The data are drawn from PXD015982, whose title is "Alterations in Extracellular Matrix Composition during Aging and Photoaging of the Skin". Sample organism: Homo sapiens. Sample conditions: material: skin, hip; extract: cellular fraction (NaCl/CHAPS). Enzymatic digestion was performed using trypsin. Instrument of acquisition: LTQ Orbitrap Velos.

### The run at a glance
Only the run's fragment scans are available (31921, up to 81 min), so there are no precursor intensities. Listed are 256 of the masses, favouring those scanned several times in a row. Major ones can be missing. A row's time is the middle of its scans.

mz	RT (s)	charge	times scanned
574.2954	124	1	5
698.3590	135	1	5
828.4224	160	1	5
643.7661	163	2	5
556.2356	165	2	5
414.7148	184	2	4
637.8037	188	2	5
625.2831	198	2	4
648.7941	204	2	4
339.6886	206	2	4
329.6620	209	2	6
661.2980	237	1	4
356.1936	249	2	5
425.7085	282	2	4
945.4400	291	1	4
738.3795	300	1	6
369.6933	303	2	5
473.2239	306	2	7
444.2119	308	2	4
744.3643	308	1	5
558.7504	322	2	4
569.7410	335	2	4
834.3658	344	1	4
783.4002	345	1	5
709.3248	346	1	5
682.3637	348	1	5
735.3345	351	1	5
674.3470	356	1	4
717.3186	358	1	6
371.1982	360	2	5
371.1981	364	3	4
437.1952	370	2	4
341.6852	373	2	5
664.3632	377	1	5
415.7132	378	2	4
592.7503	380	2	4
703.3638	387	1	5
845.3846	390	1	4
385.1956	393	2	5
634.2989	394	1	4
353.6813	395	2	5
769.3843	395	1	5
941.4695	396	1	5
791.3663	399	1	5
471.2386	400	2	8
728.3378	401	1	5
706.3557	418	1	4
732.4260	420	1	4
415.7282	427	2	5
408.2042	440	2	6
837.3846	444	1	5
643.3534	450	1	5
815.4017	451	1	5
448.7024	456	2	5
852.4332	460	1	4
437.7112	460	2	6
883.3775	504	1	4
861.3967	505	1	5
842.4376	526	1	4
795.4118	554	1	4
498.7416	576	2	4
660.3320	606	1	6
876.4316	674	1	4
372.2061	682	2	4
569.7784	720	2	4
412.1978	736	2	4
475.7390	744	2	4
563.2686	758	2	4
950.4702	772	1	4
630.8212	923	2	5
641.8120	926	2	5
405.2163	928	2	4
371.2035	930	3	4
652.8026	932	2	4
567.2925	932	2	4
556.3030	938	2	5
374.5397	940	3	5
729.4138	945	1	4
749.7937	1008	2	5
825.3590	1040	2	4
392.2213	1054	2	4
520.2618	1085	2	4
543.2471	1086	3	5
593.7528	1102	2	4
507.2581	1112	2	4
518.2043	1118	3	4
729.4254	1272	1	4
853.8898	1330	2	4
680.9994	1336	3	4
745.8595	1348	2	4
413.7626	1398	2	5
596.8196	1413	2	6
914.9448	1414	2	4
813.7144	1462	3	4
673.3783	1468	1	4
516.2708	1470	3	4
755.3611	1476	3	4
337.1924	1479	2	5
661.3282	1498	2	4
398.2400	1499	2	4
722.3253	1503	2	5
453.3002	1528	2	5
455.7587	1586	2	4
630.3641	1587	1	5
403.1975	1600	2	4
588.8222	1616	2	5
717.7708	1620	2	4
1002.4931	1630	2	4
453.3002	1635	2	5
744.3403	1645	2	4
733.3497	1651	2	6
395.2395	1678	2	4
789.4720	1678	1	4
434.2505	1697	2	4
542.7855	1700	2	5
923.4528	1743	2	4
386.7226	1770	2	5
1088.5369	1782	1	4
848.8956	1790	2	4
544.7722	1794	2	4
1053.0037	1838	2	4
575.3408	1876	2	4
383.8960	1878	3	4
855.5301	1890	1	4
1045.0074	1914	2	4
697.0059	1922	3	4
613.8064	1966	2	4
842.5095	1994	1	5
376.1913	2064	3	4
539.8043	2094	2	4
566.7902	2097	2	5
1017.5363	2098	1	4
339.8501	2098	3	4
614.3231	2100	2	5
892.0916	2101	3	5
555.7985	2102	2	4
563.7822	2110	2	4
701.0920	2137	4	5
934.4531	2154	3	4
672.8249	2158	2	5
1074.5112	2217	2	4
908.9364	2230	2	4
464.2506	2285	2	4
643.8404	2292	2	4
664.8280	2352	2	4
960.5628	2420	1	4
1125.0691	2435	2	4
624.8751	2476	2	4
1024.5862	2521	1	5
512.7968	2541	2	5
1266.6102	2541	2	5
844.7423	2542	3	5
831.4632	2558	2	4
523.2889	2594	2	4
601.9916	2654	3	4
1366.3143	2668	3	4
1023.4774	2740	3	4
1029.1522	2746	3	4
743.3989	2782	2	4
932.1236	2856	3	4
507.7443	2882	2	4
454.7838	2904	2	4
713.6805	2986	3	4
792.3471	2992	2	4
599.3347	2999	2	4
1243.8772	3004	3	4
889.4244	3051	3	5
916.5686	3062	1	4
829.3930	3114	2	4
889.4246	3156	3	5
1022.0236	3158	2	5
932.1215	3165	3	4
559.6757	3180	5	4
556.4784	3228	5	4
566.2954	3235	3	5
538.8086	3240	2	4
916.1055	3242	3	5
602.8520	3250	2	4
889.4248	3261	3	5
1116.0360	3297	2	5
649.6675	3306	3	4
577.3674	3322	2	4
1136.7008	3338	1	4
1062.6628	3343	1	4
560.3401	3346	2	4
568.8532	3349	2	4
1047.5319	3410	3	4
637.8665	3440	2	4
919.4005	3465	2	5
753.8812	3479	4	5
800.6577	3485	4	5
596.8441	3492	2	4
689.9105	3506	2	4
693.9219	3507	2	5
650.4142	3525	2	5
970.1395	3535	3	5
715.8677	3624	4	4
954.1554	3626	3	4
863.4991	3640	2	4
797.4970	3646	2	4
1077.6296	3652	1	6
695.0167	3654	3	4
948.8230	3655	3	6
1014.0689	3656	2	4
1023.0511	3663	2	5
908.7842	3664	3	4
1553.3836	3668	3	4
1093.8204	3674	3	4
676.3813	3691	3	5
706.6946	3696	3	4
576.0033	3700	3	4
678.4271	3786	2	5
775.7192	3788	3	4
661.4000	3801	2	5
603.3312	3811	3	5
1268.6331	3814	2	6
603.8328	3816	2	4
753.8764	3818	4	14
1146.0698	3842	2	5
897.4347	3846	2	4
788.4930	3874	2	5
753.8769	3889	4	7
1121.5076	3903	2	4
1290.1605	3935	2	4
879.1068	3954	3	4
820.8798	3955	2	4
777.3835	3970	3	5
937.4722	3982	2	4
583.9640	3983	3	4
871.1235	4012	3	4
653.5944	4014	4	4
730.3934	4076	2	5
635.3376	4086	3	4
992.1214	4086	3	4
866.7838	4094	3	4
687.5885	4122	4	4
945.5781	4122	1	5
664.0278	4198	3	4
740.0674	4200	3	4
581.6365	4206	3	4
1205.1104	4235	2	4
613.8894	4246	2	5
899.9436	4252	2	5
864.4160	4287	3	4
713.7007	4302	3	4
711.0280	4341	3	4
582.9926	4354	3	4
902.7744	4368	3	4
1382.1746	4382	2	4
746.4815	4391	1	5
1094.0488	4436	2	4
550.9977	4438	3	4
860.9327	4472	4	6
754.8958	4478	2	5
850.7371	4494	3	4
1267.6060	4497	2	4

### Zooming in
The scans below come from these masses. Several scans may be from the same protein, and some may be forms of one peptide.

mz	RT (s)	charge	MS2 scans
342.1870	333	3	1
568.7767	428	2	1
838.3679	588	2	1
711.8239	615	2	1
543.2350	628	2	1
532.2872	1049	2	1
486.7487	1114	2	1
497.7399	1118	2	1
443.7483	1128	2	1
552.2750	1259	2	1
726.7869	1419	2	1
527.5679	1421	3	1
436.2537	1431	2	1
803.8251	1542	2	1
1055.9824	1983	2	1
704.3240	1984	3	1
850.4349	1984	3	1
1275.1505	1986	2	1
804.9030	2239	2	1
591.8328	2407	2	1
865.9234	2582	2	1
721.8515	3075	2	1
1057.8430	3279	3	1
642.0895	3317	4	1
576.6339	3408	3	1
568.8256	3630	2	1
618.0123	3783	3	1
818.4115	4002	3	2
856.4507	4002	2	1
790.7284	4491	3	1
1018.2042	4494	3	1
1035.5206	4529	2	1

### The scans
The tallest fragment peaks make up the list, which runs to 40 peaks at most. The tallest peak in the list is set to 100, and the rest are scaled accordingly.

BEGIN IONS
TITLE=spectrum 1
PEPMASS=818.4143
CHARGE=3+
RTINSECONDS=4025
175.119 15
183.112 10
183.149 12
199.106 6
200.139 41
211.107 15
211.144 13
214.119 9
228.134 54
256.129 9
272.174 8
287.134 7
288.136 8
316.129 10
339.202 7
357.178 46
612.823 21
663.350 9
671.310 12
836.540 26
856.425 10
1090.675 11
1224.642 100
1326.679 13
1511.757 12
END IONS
Marked peaks:
* 175.12 = y1
* 671.31 = y5
* 856.43 = y6
* 1224.64 = y10
* 612.82 = y10^2
* 663.35 = y11^2
* 1511.76 = y12
* 228.13 = b2
* 357.18 = b3
* 211.11 = b2-NH3
* 200.14 = a2
* 199.11 = int TP
* 256.13 = int PSA
* 287.13 = int AGGT
* 288.14 = int TW
* 316.13 = int EW
Best match: NLEWIAGGTWTPSALK(cam)FAYDR
Posterior probability: 40%

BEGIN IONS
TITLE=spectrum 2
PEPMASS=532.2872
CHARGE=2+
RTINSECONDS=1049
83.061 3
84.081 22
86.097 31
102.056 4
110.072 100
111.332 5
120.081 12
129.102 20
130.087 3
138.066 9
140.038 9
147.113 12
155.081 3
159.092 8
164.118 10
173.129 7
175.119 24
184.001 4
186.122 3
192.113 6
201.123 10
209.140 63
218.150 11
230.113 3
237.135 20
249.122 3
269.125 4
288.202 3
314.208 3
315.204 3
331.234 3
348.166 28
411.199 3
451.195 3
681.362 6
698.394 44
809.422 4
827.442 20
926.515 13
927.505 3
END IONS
Marked peaks:
* 175.12 = y1
* 288.20 = y2
* 698.39 = y7
* 827.44 = y8
* 926.52 = y9
* 237.14 = b2
* 681.36 = y7-NH3
* 809.42 = y8-H2O
* 348.17 = b3-H2O
* 209.14 = a2
* 155.08 = int PG
* 269.13 = int PGN
* 411.20 = int PGNAA
* 86.10 = Imm-L/I
* 102.06 = Imm-E
* 110.07 = Imm-H
Best match: HVEPGNAAIR
Posterior probability: 99%

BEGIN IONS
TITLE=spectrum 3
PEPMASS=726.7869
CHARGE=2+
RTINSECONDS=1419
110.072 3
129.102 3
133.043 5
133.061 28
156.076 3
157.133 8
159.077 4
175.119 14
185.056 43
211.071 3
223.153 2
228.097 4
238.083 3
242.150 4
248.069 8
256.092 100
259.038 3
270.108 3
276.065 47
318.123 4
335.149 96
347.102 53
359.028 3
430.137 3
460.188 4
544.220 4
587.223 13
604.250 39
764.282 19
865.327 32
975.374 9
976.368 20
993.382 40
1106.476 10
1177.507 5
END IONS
Marked peaks:
* 175.12 = y1
* 335.15 = y2
* 604.25 = y5
* 764.28 = y6
* 865.33 = y7
* 993.38 = y8
* 1106.48 = y9
* 1177.51 = y10
* 276.07 = b2
* 347.10 = b3
* 460.19 = b4
* 318.12 = y2-NH3
* 587.22 = y5-NH3
* 975.37 = y8-H2O
* 976.37 = y8-NH3
* 248.07 = a2
* 242.15 = int IQ
* 270.11 = int PGD
* 430.14 = int C(cam)PGD
* 133.04 = Imm-C(cam)
Best match: DC(cam)AIQTC(cam)PGDC(cam)R
Posterior probability: 99%

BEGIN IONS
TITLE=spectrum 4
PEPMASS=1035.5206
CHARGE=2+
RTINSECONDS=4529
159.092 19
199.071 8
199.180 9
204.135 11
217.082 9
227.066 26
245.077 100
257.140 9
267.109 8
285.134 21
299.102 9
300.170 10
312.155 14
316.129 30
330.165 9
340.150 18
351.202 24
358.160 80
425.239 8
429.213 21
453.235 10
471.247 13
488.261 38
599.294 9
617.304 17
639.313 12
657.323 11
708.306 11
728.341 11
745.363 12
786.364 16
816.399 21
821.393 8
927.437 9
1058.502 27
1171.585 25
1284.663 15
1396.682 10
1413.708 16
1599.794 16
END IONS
Marked peaks:
* 204.14 = y2
* 351.20 = y3
* 488.26 = y4
* 617.30 = y5
* 745.36 = y6
* 816.40 = y7
* 1058.50 = y9
* 1171.59 = y10
* 1284.66 = y11
* 1413.71 = y12
* 1599.79 = y13
* 245.08 = b2
* 358.16 = b3
* 471.25 = b4
* 657.32 = b5
* 786.36 = b6
* 599.29 = y5-H2O
* 728.34 = y6-NH3
* 927.44 = y8-NH3
* 1396.68 = y12-NH3
* 227.07 = b2-H2O
* 340.15 = b3-H2O
* 453.24 = b4-H2O
* 639.31 = b5-H2O
* 217.08 = a2
* 330.17 = a3
* 257.14 = int HF-CO
* 267.11 = int EH
* 285.13 = int HF
* 300.17 = int IW
* 316.13 = int WE
* 429.21 = int IWE
* 159.09 = Imm-W
Best match: EDLIWELLNQAQEHFGK
Posterior probability: 99%

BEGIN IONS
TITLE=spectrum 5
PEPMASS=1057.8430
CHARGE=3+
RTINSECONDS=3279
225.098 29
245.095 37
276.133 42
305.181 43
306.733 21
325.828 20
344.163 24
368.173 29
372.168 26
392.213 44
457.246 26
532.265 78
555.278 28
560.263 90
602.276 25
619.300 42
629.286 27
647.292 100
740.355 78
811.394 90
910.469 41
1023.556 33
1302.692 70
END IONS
Marked peaks:
* 305.18 = y3
* 392.21 = y4
* 555.28 = y5
* 740.36 = y7
* 811.39 = y8
* 910.47 = y9
* 1023.56 = y10
* 276.13 = b3
* 560.26 = b5
* 647.29 = b6
* 629.29 = b6-H2O
* 532.27 = a5
* 619.30 = a6
* 225.10 = int HS
* 245.10 = int PM(ox)
* 344.16 = int PM(ox)V
* 372.17 = int FHS
* 457.25 = int PM(ox)VL
Best match: FGAFHSPALEDADFDGKPM(ox)VLVAGQYSTGK
Posterior probability: 90%

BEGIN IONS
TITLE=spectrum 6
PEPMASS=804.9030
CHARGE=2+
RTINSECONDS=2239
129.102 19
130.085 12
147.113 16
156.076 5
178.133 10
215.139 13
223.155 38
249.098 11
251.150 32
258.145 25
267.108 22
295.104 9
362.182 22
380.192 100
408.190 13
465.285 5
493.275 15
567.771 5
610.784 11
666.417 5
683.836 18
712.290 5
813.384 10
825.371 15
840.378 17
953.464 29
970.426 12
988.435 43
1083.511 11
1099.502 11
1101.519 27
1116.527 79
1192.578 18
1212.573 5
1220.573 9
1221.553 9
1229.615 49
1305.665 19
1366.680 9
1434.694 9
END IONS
Marked peaks: no assignments
Best match: none found

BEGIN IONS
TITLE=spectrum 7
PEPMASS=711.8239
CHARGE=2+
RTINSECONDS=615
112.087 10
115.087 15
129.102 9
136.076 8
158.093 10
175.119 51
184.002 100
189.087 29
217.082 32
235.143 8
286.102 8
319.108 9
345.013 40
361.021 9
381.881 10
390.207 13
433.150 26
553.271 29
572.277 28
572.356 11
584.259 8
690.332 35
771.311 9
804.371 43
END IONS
Marked peaks:
* 175.12 = y1
* 390.21 = y4
* 553.27 = y5
* 690.33 = y6
* 217.08 = b2
* 158.09 = y1-NH3
* 286.10 = b3-H2O
* 189.09 = a2
* 112.09 = Imm-R-NH3
* 136.08 = Imm-Y
Best match: SESASRN(deam)HYGSAR
Posterior probability: 85%

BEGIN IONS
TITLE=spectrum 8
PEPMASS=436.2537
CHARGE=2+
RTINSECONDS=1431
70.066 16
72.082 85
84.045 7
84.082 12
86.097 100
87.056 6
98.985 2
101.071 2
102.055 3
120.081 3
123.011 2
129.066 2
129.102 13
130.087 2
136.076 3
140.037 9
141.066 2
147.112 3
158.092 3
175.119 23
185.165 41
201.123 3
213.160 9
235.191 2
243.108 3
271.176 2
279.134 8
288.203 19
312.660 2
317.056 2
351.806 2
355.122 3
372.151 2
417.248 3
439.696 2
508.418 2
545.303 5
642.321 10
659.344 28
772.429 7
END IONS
Marked peaks:
* 175.12 = y1
* 288.20 = y2
* 417.25 = y3
* 545.30 = y4
* 659.34 = y5
* 772.43 = y6
* 213.16 = b2
* 158.09 = y1-NH3
* 271.18 = y2-NH3
* 642.32 = y5-NH3
* 185.17 = a2
* 243.11 = int NQ
* 372.15 = int NQE
* 72.08 = Imm-V
* 84.05 = Imm-E-H2O
* 86.10 = Imm-L/I
* 87.06 = Imm-N
* 101.07 = Imm-Q
* 102.06 = Imm-E
Best match: VLNQELR
Posterior probability: 99%

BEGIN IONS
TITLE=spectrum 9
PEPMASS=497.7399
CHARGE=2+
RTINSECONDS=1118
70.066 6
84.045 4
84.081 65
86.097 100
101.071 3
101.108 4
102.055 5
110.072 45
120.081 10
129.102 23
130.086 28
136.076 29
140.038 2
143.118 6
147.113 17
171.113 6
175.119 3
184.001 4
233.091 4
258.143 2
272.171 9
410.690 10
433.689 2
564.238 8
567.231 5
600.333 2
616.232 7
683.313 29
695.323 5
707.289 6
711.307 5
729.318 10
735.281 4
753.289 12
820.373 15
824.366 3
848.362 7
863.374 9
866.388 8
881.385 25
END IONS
Marked peaks:
* 147.11 = y1
* 824.37 = y6
* 881.39 = y7
* 171.11 = b2
* 564.24 = b5
* 711.31 = b6
* 848.36 = b7
* 129.10 = y1-H2O
* 130.09 = y1-NH3
* 863.37 = y7-H2O
* 143.12 = a2
* 683.31 = a6
* 820.37 = a7
* 84.05 = Imm-Q-NH3
* 84.08 = Imm-K-NH3
* 86.10 = Imm-L/I
* 101.07 = Imm-Q
* 101.11 = Imm-K
* 110.07 = Imm-H
* 120.08 = Imm-F
Best match: LGEQNFHK + a sodium ion in place of a proton (+21.982 Da) (site open)
Posterior probability: 90%

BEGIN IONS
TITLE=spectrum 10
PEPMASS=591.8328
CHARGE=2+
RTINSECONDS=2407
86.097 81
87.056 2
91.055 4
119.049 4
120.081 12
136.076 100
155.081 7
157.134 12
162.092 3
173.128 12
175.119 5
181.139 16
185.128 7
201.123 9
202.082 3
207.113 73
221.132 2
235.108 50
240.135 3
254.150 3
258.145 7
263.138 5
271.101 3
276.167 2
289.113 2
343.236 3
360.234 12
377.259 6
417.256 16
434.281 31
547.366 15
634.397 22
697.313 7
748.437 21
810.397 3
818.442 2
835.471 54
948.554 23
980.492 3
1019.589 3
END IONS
Marked peaks:
* 181.14 = y1
* 377.26 = y3
* 434.28 = y4
* 547.37 = y5
* 634.40 = y6
* 748.44 = y7
* 835.47 = y8
* 948.55 = y9
* 1019.59 = y10
* 235.11 = b2
* 360.23 = y3-NH3
* 417.26 = y4-NH3
* 818.44 = y8-NH3
* 207.11 = a2
* 155.08 = int GP
* 157.13 = int AL-CO
* 173.13 = int LS-CO
* 185.13 = int AL
* 201.12 = int LS
* 202.08 = int SN
* 240.14 = int SIG-H2O
* 254.15 = int GPV
* 258.15 = int SIG
* 271.10 = int SNS-H2O
* 289.11 = int SNS
* 86.10 = Imm-L/I
* 87.06 = Imm-N
* 136.08 = Imm-Y
Best match: YALSNSIGPVR(+6)
Posterior probability: 99%

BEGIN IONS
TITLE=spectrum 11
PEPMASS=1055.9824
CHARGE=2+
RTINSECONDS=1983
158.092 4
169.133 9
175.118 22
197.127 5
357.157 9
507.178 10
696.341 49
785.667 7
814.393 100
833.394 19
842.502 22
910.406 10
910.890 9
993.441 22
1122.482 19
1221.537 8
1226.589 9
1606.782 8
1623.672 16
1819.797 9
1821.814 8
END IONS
Marked peaks:
* 175.12 = y1
* 696.34 = y5
* 833.39 = y6
* 993.44 = y7
* 1122.48 = y8
* 1221.54 = y9
* 1623.67 = y12
* 1819.80 = y14
* 910.41 = y14^2
* 158.09 = y1-NH3
* 169.13 = int PV-CO
* 197.13 = int PV
* 357.16 = int PVC(cam)
Best match: YKPVC(cam)NQVEC(cam)HPYFNR
Posterior probability: 99%

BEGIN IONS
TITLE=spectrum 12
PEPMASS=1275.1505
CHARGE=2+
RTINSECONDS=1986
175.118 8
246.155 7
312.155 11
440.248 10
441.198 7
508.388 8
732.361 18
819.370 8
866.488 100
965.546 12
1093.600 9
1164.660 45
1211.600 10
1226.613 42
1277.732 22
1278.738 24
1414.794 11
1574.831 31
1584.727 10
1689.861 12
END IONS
Marked peaks:
* 175.12 = y1
* 246.16 = y2
* 866.49 = y8
* 965.55 = y9
* 1093.60 = y10
* 1164.66 = y11
* 1277.73 = y12
* 1414.79 = y13
* 1574.83 = y14
* 1689.86 = y15
* 440.25 = b4
* 732.36 = b6
* 1584.73 = b13
* 312.16 = int PVD
* 441.20 = int PVDE
* 1278.74 = y12 13C
Best match: KPVDEYKDC(cam)HLAQVPSHTVVAR
Posterior probability: 99%

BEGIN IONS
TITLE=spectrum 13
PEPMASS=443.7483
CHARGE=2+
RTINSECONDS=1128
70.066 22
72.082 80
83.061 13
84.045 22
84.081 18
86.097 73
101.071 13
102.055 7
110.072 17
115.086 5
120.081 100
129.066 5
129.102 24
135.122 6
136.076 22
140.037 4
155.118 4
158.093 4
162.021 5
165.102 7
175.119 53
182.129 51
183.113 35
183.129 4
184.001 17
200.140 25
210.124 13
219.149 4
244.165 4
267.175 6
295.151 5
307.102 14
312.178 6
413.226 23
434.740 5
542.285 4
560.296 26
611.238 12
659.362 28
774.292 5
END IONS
Marked peaks:
* 175.12 = y1
* 312.18 = y2
* 413.23 = y3
* 560.30 = y4
* 659.36 = y5
* 158.09 = y1-NH3
* 295.15 = y2-NH3
* 542.29 = y4-H2O
* 210.12 = b2-H2O
* 101.07 = a1
* 200.14 = a2
* 434.74 = prec-H2O^2
* 72.08 = Imm-V
* 84.05 = Imm-Q-NH3
* 110.07 = Imm-H
* 120.08 = Imm-F
Best match: QVVFTHR
Posterior probability: 99%

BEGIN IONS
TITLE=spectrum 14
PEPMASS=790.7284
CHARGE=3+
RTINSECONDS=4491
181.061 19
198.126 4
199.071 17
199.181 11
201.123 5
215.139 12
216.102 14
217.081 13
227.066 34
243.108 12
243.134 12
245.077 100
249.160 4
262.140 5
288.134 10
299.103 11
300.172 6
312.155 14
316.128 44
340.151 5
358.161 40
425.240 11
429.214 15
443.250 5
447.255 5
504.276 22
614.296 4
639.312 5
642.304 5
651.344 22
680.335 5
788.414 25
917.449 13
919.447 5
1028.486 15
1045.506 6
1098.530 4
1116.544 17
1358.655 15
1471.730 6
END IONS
Against scan 4, this peptide measures about 300.14 Da heavier. Recurring here: scan 4's b2 and b3. Shifted by that mass: that scan's y2 to 504.28 (y4 here), y3 to 651.34 (y5 here), y5 to 917.45 (y7 here), y6 to 1045.51 (y8 here), y7 to 1116.54 (y9 here).
Marked peaks:
* 262.14 = y2
* 447.26 = y3
* 504.28 = y4
* 651.34 = y5
* 917.45 = y7
* 1045.51 = y8
* 1116.54 = y9
* 1358.66 = y11
* 1471.73 = y12
* 245.08 = b2
* 358.16 = b3
* 1028.49 = y8-NH3
* 1098.53 = y9-H2O
* 614.30 = y10-NH3^2
* 227.07 = b2-H2O
* 340.15 = b3-H2O
* 639.31 = b5-H2O
* 217.08 = a2
* 215.14 = int EL-CO
* 243.11 = int NQ
* 243.13 = int EL
* 288.13 = int WE-CO
* 300.17 = int IW
* 316.13 = int WE
* 429.21 = int IWE
Best match: EDLIWELLNQAQEHFGK(cam)DK
Posterior probability: 75%

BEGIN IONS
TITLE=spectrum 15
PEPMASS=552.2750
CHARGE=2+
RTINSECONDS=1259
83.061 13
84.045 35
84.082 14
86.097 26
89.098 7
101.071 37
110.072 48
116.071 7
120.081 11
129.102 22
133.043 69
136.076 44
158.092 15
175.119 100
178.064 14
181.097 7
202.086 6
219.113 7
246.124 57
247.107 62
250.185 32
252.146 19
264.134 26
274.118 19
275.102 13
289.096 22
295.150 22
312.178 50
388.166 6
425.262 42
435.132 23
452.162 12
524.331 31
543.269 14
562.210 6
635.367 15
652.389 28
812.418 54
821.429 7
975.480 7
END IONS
Marked peaks:
* 175.12 = y1
* 312.18 = y2
* 425.26 = y3
* 524.33 = y4
* 652.39 = y5
* 812.42 = y6
* 975.48 = y7
* 452.16 = b3
* 158.09 = y1-NH3
* 295.15 = y2-NH3
* 635.37 = y5-NH3
* 274.12 = b2-H2O
* 275.10 = b2-NH3
* 435.13 = b3-NH3
* 562.21 = b4-H2O
* 101.07 = a1
* 264.13 = a2
* 543.27 = prec-H2O^2
* 289.10 = int C(cam)Q
* 388.17 = int C(cam)QV
* 84.05 = Imm-Q-NH3
* 86.10 = Imm-L/I
* 110.07 = Imm-H
* 133.04 = Imm-C(cam)
* 136.08 = Imm-Y
Best match: QYC(cam)QVIHR
Posterior probability: 99%

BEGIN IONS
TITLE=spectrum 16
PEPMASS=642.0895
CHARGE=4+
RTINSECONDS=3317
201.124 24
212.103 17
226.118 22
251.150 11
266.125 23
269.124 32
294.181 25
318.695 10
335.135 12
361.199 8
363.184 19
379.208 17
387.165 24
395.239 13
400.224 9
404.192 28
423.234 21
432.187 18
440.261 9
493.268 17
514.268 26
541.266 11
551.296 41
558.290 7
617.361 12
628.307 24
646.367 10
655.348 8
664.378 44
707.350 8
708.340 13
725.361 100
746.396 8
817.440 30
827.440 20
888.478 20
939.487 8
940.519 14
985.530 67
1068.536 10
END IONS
Marked peaks:
* 294.18 = y2
* 514.27 = y4
* 628.31 = y5
* 725.36 = y6
* 363.18 = y6^2
* 939.49 = y8
* 1068.54 = y9
* 423.23 = b4
* 551.30 = b5
* 664.38 = b6
* 827.44 = b7
* 940.52 = b8
* 708.34 = y6-NH3
* 646.37 = b6-H2O
* 395.24 = a4
* 212.10 = int PN
* 251.15 = int IH
* 266.13 = int HQ
* 269.12 = int PNG
* 335.14 = int NGY
* 379.21 = int IHQ
* 432.19 = int PNGY
Best match: TAIHQLYLDSNKIETIPNGYFK
Posterior probability: 99%

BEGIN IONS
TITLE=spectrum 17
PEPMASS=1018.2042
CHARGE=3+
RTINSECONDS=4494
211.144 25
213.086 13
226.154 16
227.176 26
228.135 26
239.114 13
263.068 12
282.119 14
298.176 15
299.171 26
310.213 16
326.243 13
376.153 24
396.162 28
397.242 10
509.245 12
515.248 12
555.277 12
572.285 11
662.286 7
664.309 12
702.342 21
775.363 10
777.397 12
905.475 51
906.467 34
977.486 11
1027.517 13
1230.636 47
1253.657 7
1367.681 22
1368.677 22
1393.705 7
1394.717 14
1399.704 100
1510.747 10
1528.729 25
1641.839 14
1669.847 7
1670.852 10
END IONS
Marked peaks:
* 905.48 = y8
* 1230.64 = y11
* 1393.71 = y12
* 1669.85 = y14
* 376.15 = b3
* 662.29 = b6
* 775.36 = b7
* 1670.85 = y14 13C
Best match: IM(ox)DATNILVSPLVYLYPDIPKEEAFGK
Posterior probability: 90%

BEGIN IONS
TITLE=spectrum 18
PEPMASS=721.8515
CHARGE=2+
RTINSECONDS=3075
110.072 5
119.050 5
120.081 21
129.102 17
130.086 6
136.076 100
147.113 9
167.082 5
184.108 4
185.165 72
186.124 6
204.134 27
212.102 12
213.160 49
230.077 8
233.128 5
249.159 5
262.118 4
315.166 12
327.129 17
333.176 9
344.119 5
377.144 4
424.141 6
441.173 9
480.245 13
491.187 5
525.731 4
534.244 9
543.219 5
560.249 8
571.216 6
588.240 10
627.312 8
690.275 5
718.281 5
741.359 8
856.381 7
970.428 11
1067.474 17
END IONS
Marked peaks:
* 147.11 = y1
* 204.13 = y2
* 333.18 = y3
* 480.25 = y4
* 627.31 = y5
* 741.36 = y6
* 856.38 = y7
* 970.43 = y8
* 1067.47 = y9
* 534.24 = y9^2
* 213.16 = b2
* 129.10 = y1-H2O
* 130.09 = y1-NH3
* 186.12 = y2-H2O
* 315.17 = y3-H2O
* 525.73 = y9-NH3^2
* 185.17 = a2
* 184.11 = int PN-CO
* 212.10 = int PN
* 230.08 = int ND
* 262.12 = int NF
* 327.13 = int PND
* 344.12 = int NDN
* 377.14 = int DNF
* 441.17 = int PNDN
* 491.19 = int NDNF
* 588.24 = int PNDNF
* 120.08 = Imm-F
* 136.08 = Imm-Y
Best match: VLYPNDNFFEGK
Posterior probability: 99%

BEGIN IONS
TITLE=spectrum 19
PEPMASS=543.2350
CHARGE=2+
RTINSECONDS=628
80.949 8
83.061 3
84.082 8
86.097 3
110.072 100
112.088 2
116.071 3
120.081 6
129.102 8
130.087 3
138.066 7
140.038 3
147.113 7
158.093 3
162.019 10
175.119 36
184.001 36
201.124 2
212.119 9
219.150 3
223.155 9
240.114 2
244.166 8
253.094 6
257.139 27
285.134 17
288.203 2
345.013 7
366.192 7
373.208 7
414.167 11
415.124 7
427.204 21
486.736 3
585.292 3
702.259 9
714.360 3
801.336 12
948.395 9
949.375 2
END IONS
Marked peaks:
* 175.12 = y1
* 427.20 = y3
* 702.26 = y5
* 801.34 = y6
* 948.40 = y7
* 285.13 = b2
* 158.09 = y1-NH3
* 366.19 = b3-H2O
* 257.14 = a2
* 253.09 = int DH
* 110.07 = Imm-H
* 112.09 = Imm-R-NH3
* 120.08 = Imm-F
Best match: HFVC(cam)DHDR
Posterior probability: 99%

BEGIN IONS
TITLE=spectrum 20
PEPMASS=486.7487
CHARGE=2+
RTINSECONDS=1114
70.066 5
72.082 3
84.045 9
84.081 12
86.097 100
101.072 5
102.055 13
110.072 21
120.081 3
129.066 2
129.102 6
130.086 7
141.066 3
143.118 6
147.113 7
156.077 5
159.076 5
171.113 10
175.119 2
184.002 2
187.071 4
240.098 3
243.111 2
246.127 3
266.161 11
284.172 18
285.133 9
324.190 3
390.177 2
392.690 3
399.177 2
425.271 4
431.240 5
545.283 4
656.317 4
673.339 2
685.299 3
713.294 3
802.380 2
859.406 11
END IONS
Against scan 9, this peptide measures about 21.98 Da lighter. Recurring here: scan 9's b2 and y1. Shifted by that mass: that scan's y6 to 802.38, y7 to 859.41.
Marked peaks:
* 147.11 = y1
* 284.17 = y2
* 431.24 = y3
* 545.28 = y4
* 673.34 = y5
* 802.38 = y6
* 859.41 = y7
* 171.11 = b2
* 129.10 = y1-H2O
* 130.09 = y1-NH3
* 266.16 = y2-H2O
* 656.32 = y5-NH3
* 392.69 = y6-H2O^2
* 143.12 = a2
* 159.08 = int GE-CO
* 187.07 = int GE
* 243.11 = int QN
* 285.13 = int FH
* 390.18 = int QNF
* 399.18 = int NFH
* 84.05 = Imm-E-H2O
* 84.08 = Imm-K-NH3
* 86.10 = Imm-L/I
* 101.07 = Imm-Q
* 102.06 = Imm-E
* 110.07 = Imm-H
* 120.08 = Imm-F
Best match: LGEQNFHK
Posterior probability: 99%

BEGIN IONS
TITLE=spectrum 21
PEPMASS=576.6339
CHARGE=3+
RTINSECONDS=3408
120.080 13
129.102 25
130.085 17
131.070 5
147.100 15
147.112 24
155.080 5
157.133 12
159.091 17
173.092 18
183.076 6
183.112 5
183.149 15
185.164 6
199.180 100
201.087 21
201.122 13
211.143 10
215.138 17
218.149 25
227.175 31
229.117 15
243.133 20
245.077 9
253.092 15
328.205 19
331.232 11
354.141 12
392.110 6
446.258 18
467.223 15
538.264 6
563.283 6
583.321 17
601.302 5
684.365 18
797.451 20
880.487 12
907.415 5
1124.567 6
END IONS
Marked peaks:
* 147.11 = y1
* 218.15 = y2
* 331.23 = y3
* 446.26 = y4
* 583.32 = y5
* 684.37 = y6
* 797.45 = y7
* 227.18 = b2
* 129.10 = y1-H2O
* 130.09 = y1-NH3
* 201.12 = y2-NH3
* 880.49 = y8-CH4SO
* 199.18 = a2
* 173.09 = int EA-CO
* 183.08 = int EA-H2O
* 201.09 = int EA
* 215.14 = int LT
* 229.12 = int LD
* 243.13 = int LE
* 245.08 = int DE
* 253.09 = int HD
* 354.14 = int THD
* 392.11 = int DEM(ox)
* 467.22 = int LTHD
Best match: LLEALDEM(ox)LTHDIAK
Posterior probability: 99%

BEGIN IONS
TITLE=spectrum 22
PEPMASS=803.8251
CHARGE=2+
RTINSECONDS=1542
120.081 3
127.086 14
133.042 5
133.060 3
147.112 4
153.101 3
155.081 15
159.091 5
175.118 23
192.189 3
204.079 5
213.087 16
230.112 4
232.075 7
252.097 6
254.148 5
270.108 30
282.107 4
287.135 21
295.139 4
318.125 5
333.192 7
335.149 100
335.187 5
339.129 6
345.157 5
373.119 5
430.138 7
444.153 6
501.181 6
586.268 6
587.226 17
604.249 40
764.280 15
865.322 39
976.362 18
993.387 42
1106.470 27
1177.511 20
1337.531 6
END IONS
Compared with scan 3, this peptide measures about 154.08 Da heavier. Shared peaks include that scan's y1, y2, y5, y6, y7, y8, y9 and y10. Moved by the same mass: scan 3's b2 to 430.14 (b4 here), b3 to 501.18 (b5 here).
Marked peaks:
* 175.12 = y1
* 335.15 = y2
* 604.25 = y5
* 764.28 = y6
* 865.32 = y7
* 993.39 = y8
* 1106.47 = y9
* 1177.51 = y10
* 1337.53 = y11
* 155.08 = b2
* 270.11 = b3
* 430.14 = b4
* 501.18 = b5
* 318.13 = y2-NH3
* 587.23 = y5-NH3
* 976.36 = y8-NH3
* 252.10 = b3-H2O
* 127.09 = a2
* 204.08 = int C(cam)A-CO
* 213.09 = int PD
* 230.11 = int QT
* 232.08 = int C(cam)A
* 345.16 = int C(cam)AI
* 373.12 = int PDC(cam)
* 444.15 = int PDC(cam)A
* 133.04 = Imm-C(cam)
Best match: GPDC(cam)AIQTC(cam)PGDC(cam)R
Posterior probability: 99%

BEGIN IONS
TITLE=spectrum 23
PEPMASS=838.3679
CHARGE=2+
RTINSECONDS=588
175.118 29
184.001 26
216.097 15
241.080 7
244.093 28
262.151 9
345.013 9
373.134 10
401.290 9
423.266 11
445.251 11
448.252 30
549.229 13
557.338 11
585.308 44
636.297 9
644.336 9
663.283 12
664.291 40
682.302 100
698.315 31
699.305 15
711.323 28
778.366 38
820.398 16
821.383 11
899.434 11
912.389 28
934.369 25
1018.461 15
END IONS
Marked peaks:
* 175.12 = y1
* 262.15 = y2
* 448.25 = y4
* 585.31 = y5
* 244.09 = b2
* 373.13 = b3
* 216.10 = a2
Best match: NEEQ(deam)SGDSSRHSVSR
Posterior probability: 75%

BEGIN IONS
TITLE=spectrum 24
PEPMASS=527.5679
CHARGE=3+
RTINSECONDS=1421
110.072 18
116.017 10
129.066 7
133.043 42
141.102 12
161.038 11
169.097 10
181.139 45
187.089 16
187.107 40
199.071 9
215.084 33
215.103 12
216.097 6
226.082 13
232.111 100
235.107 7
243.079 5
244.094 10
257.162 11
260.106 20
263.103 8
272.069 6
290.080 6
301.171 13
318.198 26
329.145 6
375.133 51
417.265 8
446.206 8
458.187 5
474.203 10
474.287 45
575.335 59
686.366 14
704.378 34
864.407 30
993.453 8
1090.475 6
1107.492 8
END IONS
Marked peaks:
* 181.14 = y1
* 318.20 = y2
* 417.27 = y3
* 474.29 = y4
* 575.34 = y5
* 704.38 = y6
* 864.41 = y7
* 993.45 = y8
* 1107.49 = y9
* 260.11 = b2
* 375.13 = b3
* 474.20 = b4
* 301.17 = y2-NH3
* 686.37 = y6-H2O
* 1090.48 = y9-NH3
* 133.04 = a1
* 232.11 = a2
* 446.21 = a4
* 187.11 = int VD-CO
* 215.10 = int VD
* 216.10 = int NE-CO
* 226.08 = int NE-H2O
* 244.09 = int NE
* 272.07 = int EC(cam)-H2O
* 290.08 = int EC(cam)
* 329.15 = int DVN
* 458.19 = int DVNE
* 110.07 = Imm-H
Best match: C(cam)VDVNEC(cam)ETGVHR(+6)
Posterior probability: 99%

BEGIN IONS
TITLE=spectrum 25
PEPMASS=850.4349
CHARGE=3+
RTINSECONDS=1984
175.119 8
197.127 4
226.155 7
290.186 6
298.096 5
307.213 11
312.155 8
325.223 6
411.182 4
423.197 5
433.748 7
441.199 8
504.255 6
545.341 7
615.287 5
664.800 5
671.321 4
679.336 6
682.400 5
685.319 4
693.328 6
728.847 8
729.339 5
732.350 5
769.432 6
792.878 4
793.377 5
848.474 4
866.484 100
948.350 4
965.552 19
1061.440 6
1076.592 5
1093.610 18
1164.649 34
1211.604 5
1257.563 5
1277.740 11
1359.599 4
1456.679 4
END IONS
Same neutral mass as scan 12, in a different charge state and at about the same time. Shared peaks include scan 12's b6, y1, y8, y9, y10, y11 and y12.
Marked peaks:
* 175.12 = y1
* 545.34 = y5
* 682.40 = y6
* 769.43 = y7
* 866.48 = y8
* 433.75 = y8^2
* 965.55 = y9
* 1093.61 = y10
* 1164.65 = y11
* 1277.74 = y12
* 226.16 = b2
* 325.22 = b3
* 732.35 = b6
* 693.33 = b11^2
* 1456.68 = b12
* 728.85 = b12^2
* 792.88 = b13^2
* 848.47 = y8-H2O
* 1076.59 = y10-NH3
* 307.21 = b3-H2O
* 197.13 = int PV
* 298.10 = int C(cam)H
* 312.16 = int PVD
* 411.18 = int C(cam)HL
* 423.20 = int PSHT
* 441.20 = int PVDE
* 793.38 = b13^2 13C
Best match: KPVDEYKDC(cam)HLAQVPSHTVVAR
Posterior probability: 99%

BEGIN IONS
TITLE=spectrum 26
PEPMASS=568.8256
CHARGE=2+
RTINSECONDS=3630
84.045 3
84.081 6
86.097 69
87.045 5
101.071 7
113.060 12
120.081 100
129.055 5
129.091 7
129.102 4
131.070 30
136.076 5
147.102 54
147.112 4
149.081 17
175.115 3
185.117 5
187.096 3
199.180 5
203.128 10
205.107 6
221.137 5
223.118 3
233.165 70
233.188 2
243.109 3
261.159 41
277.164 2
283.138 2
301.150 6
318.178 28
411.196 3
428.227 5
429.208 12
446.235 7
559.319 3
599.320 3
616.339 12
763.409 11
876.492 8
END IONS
Marked peaks:
* 147.11 = y1
* 318.18 = y3
* 446.24 = y4
* 559.32 = y5
* 616.34 = y6
* 763.41 = y7
* 876.49 = y8
* 261.16 = b2
* 129.10 = y1-H2O
* 301.15 = y3-NH3
* 428.23 = y4-H2O
* 429.21 = y4-NH3
* 599.32 = y6-NH3
* 233.17 = a2
* 243.11 = int QN
* 84.05 = Imm-Q-NH3
* 84.08 = Imm-K-NH3
* 86.10 = Imm-L/I
* 101.07 = Imm-Q
* 120.08 = Imm-F
Best match: FLLFGLQNGK
Posterior probability: 99%

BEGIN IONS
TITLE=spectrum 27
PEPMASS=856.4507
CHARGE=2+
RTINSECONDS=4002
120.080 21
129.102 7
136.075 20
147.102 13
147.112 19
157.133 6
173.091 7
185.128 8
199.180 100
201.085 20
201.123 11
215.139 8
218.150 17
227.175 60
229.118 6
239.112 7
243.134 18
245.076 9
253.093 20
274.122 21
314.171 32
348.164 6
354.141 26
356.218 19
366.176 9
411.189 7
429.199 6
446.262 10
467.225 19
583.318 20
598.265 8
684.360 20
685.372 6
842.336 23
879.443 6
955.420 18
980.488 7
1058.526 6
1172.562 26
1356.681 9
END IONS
Relative to scan 21, this peptide measures about 15.99 Da lighter. The peaks in common include that scan's b2, y1, y2, y4, y5 and y6.
Marked peaks:
* 147.11 = y1
* 218.15 = y2
* 446.26 = y4
* 583.32 = y5
* 684.36 = y6
* 1172.56 = y10
* 1356.68 = y12
* 227.18 = b2
* 356.22 = b3
* 129.10 = y1-H2O
* 201.12 = y2-NH3
* 199.18 = a2
* 157.13 = int AL-CO
* 173.09 = int EA-CO
* 185.13 = int AL
* 201.09 = int EA
* 215.14 = int LT
* 229.12 = int LD
* 239.11 = int TH
* 243.13 = int LE
* 245.08 = int DE
* 253.09 = int HD
* 314.17 = int LEA
* 354.14 = int THD
* 366.18 = int HDI
* 429.20 = int EALD
* 467.23 = int LTHD
Best match: LLEALDEMLTHDIAK
Posterior probability: 99%

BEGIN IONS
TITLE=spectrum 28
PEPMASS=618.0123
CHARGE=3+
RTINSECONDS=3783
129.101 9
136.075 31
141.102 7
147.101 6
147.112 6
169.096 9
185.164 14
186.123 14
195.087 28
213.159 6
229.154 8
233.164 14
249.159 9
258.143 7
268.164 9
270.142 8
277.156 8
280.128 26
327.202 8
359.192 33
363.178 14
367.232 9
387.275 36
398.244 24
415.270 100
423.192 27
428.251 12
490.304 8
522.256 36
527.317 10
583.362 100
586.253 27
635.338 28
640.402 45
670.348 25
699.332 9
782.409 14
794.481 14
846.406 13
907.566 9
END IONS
Marked peaks:
* 147.11 = y1
* 423.19 = y3
* 586.25 = y4
* 699.33 = y5
* 846.41 = y6
* 213.16 = b2
* 527.32 = b4
* 640.40 = b5
* 794.48 = b7
* 907.57 = b8
* 129.10 = y1-H2O
* 258.14 = y2-H2O
* 359.19 = y3-CH4SO
* 522.26 = y4-CH4SO
* 635.34 = y5-CH4SO
* 782.41 = y6-CH4SO
* 185.16 = a2
* 268.16 = int LPG
* 367.23 = int PGLV
* 428.25 = int LEK(cam)
* 136.08 = Imm-Y
Best match: VLEK(cam)LPGLVFLYM(ox)EK
Posterior probability: 65%

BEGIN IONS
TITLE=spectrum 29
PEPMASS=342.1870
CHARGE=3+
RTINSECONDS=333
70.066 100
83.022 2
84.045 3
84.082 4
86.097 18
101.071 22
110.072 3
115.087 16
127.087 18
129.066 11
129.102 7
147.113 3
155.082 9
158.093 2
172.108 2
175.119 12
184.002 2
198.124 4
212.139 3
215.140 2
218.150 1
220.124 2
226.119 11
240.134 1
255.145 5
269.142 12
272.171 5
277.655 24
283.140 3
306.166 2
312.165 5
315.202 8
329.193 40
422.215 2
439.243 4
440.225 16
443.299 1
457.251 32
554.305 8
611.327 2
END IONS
Marked peaks: no assignments
Best match: unassigned

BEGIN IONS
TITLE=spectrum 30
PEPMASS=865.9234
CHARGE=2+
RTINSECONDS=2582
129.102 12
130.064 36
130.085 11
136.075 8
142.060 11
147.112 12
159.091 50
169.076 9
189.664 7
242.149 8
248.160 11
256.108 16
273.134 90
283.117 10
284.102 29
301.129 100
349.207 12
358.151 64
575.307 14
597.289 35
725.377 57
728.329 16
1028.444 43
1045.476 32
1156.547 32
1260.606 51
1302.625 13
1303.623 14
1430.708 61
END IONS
Marked peaks:
* 147.11 = y1
* 248.16 = y2
* 349.21 = y3
* 575.31 = y5
* 1260.61 = y11
* 1430.71 = y13
* 301.13 = b2
* 358.15 = b3
* 1028.44 = b9
* 1156.55 = b10
* 129.10 = y1-H2O
* 130.09 = y1-NH3
* 283.12 = b2-H2O
* 284.10 = b2-NH3
* 273.13 = a2
* 136.08 = Imm-Y
* 159.09 = Imm-W
Best match: NWGLSVYADKPETTK plus a sodium ion in place of a proton (+21.982 Da), site not determined
Posterior probability: 90%

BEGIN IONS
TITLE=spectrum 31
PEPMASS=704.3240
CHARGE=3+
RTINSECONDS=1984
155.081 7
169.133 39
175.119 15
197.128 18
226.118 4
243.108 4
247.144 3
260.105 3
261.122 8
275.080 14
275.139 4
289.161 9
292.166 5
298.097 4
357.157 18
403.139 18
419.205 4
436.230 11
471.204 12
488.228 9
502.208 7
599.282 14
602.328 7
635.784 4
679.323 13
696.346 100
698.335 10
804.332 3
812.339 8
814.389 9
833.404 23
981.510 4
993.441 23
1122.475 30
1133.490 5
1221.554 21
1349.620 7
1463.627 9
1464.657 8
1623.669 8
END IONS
The same neutral mass as scan 11, in a different charge state and at about the same time. The peaks in common include scan 11's y1, y5, y6, y7, y8, y9 and y12.
Marked peaks:
* 175.12 = y1
* 289.16 = y2
* 436.23 = y3
* 599.28 = y4
* 696.35 = y5
* 833.40 = y6
* 993.44 = y7
* 1122.48 = y8
* 1221.55 = y9
* 1349.62 = y10
* 1463.63 = y11
* 1623.67 = y12
* 812.34 = y12^2
* 292.17 = b2
* 419.21 = y3-NH3
* 679.32 = y5-NH3
* 275.14 = b2-NH3
* 169.13 = int PV-CO
* 197.13 = int PV
* 243.11 = int NQ
* 260.11 = int VC(cam)
* 261.12 = int PY
* 275.08 = int C(cam)N
* 298.10 = int C(cam)H
* 357.16 = int PVC(cam)
* 403.14 = int C(cam)NQ
* 471.20 = int PVC(cam)N
* 502.21 = int VC(cam)NQ
Best match: YKPVC(cam)NQVEC(cam)HPYFNR
Posterior probability: 99%

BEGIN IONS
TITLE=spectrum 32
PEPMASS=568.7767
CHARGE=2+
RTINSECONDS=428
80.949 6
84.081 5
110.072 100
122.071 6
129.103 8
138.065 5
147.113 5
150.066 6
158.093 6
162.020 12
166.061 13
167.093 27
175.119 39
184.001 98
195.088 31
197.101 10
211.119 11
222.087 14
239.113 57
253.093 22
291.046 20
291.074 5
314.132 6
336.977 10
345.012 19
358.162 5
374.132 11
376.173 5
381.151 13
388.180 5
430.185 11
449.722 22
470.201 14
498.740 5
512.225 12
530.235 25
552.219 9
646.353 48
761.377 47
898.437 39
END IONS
Marked peaks:
* 175.12 = y1
* 646.35 = y6
* 761.38 = y7
* 898.44 = y8
* 449.72 = y8^2
* 239.11 = b2
* 376.17 = b3
* 158.09 = y1-NH3
* 388.18 = y3-NH3
* 358.16 = b3-H2O
* 211.12 = a2
* 253.09 = int HD
* 381.15 = int HDGA
* 110.07 = Imm-H
Best match: THHDGAITER
Posterior probability: 90%

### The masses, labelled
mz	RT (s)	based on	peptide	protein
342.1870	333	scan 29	unknown	-
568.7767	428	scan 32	THHDGAITER	CFD
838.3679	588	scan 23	NEEQ(deam)SGDSSRHSVSR (uncertain)	FLG, if the peptide is right
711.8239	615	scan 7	SESASRN(deam)HYGSAR	FLG
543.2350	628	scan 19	HFVC(cam)DHDR	LRP1
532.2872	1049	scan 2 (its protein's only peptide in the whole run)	HVEPGNAAIR	HAGH (rests on one peptide)
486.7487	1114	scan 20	LGEQNFHK	COL6A2
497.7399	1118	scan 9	LGEQNFHK + a sodium ion in place of a proton (+21.982 Da) (site open)	COL6A2
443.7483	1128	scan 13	QVVFTHR	TNXB
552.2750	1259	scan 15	QYC(cam)QVIHR	SELENBP1
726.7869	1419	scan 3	DC(cam)AIQTC(cam)PGDC(cam)R	TNXB
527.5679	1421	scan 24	C(cam)VDVNEC(cam)ETGVHR(+6)	FBLN2
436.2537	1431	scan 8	VLNQELR	APOD
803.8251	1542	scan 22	GPDC(cam)AIQTC(cam)PGDC(cam)R	TNXB
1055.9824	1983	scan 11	YKPVC(cam)NQVEC(cam)HPYFNR	AKR1C3
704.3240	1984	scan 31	YKPVC(cam)NQVEC(cam)HPYFNR	AKR1C3
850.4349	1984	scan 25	KPVDEYKDC(cam)HLAQVPSHTVVAR	TF
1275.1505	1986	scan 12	KPVDEYKDC(cam)HLAQVPSHTVVAR	TF
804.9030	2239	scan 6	unknown	-
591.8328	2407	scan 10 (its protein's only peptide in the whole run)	YALSNSIGPVR(+6)	NID1 (rests on one peptide)
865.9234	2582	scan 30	NWGLSVYADKPETTK, carrying a sodium ion in place of a proton (+21.982 Da) at an undetermined site	ORM1
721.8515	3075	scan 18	VLYPNDNFFEGK	PYGB (or a close relative)
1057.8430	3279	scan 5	FGAFHSPALEDADFDGKPM(ox)VLVAGQYSTGK	EHD2
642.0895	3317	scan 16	TAIHQLYLDSNKIETIPNGYFK	PRELP
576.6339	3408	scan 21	LLEALDEM(ox)LTHDIAK	EHD2
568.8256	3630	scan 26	FLLFGLQNGK	TNXB
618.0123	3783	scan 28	VLEK(cam)LPGLVFLYM(ox)EK (uncertain)	PRELP, if the peptide is right
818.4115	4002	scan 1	NLEWIAGGTWTPSALK(cam)FAYDR (only a guess)	COL6A2, if the peptide is right
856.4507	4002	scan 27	LLEALDEMLTHDIAK	EHD2
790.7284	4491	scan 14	EDLIWELLNQAQEHFGK(cam)DK (uncertain)	TF, if the peptide is right
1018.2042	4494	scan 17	IM(ox)DATNILVSPLVYLYPDIPKEEAFGK	STAT3
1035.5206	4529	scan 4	EDLIWELLNQAQEHFGK	TF

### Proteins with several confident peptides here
- Scans 3, 13, 22 and 26: 4 peptides of Tenascin-X (TNXB, P22105). These scans cover residues 70-76, 711-724 and 3328-3337 of its 4244 residues.
- Scans 4, 12 and 25: 2 peptides of Serotransferrin (TF, P02787). These scans cover residues 252-273 and 279-295 of its 698 residues. Scan 14 may belong here too.
- Scans 5, 21 and 27: 2 peptides of EH domain-containing protein 2 (EHD2, Q9NZN4). These scans cover residues 42-71 and 378-392 of its 543 residues.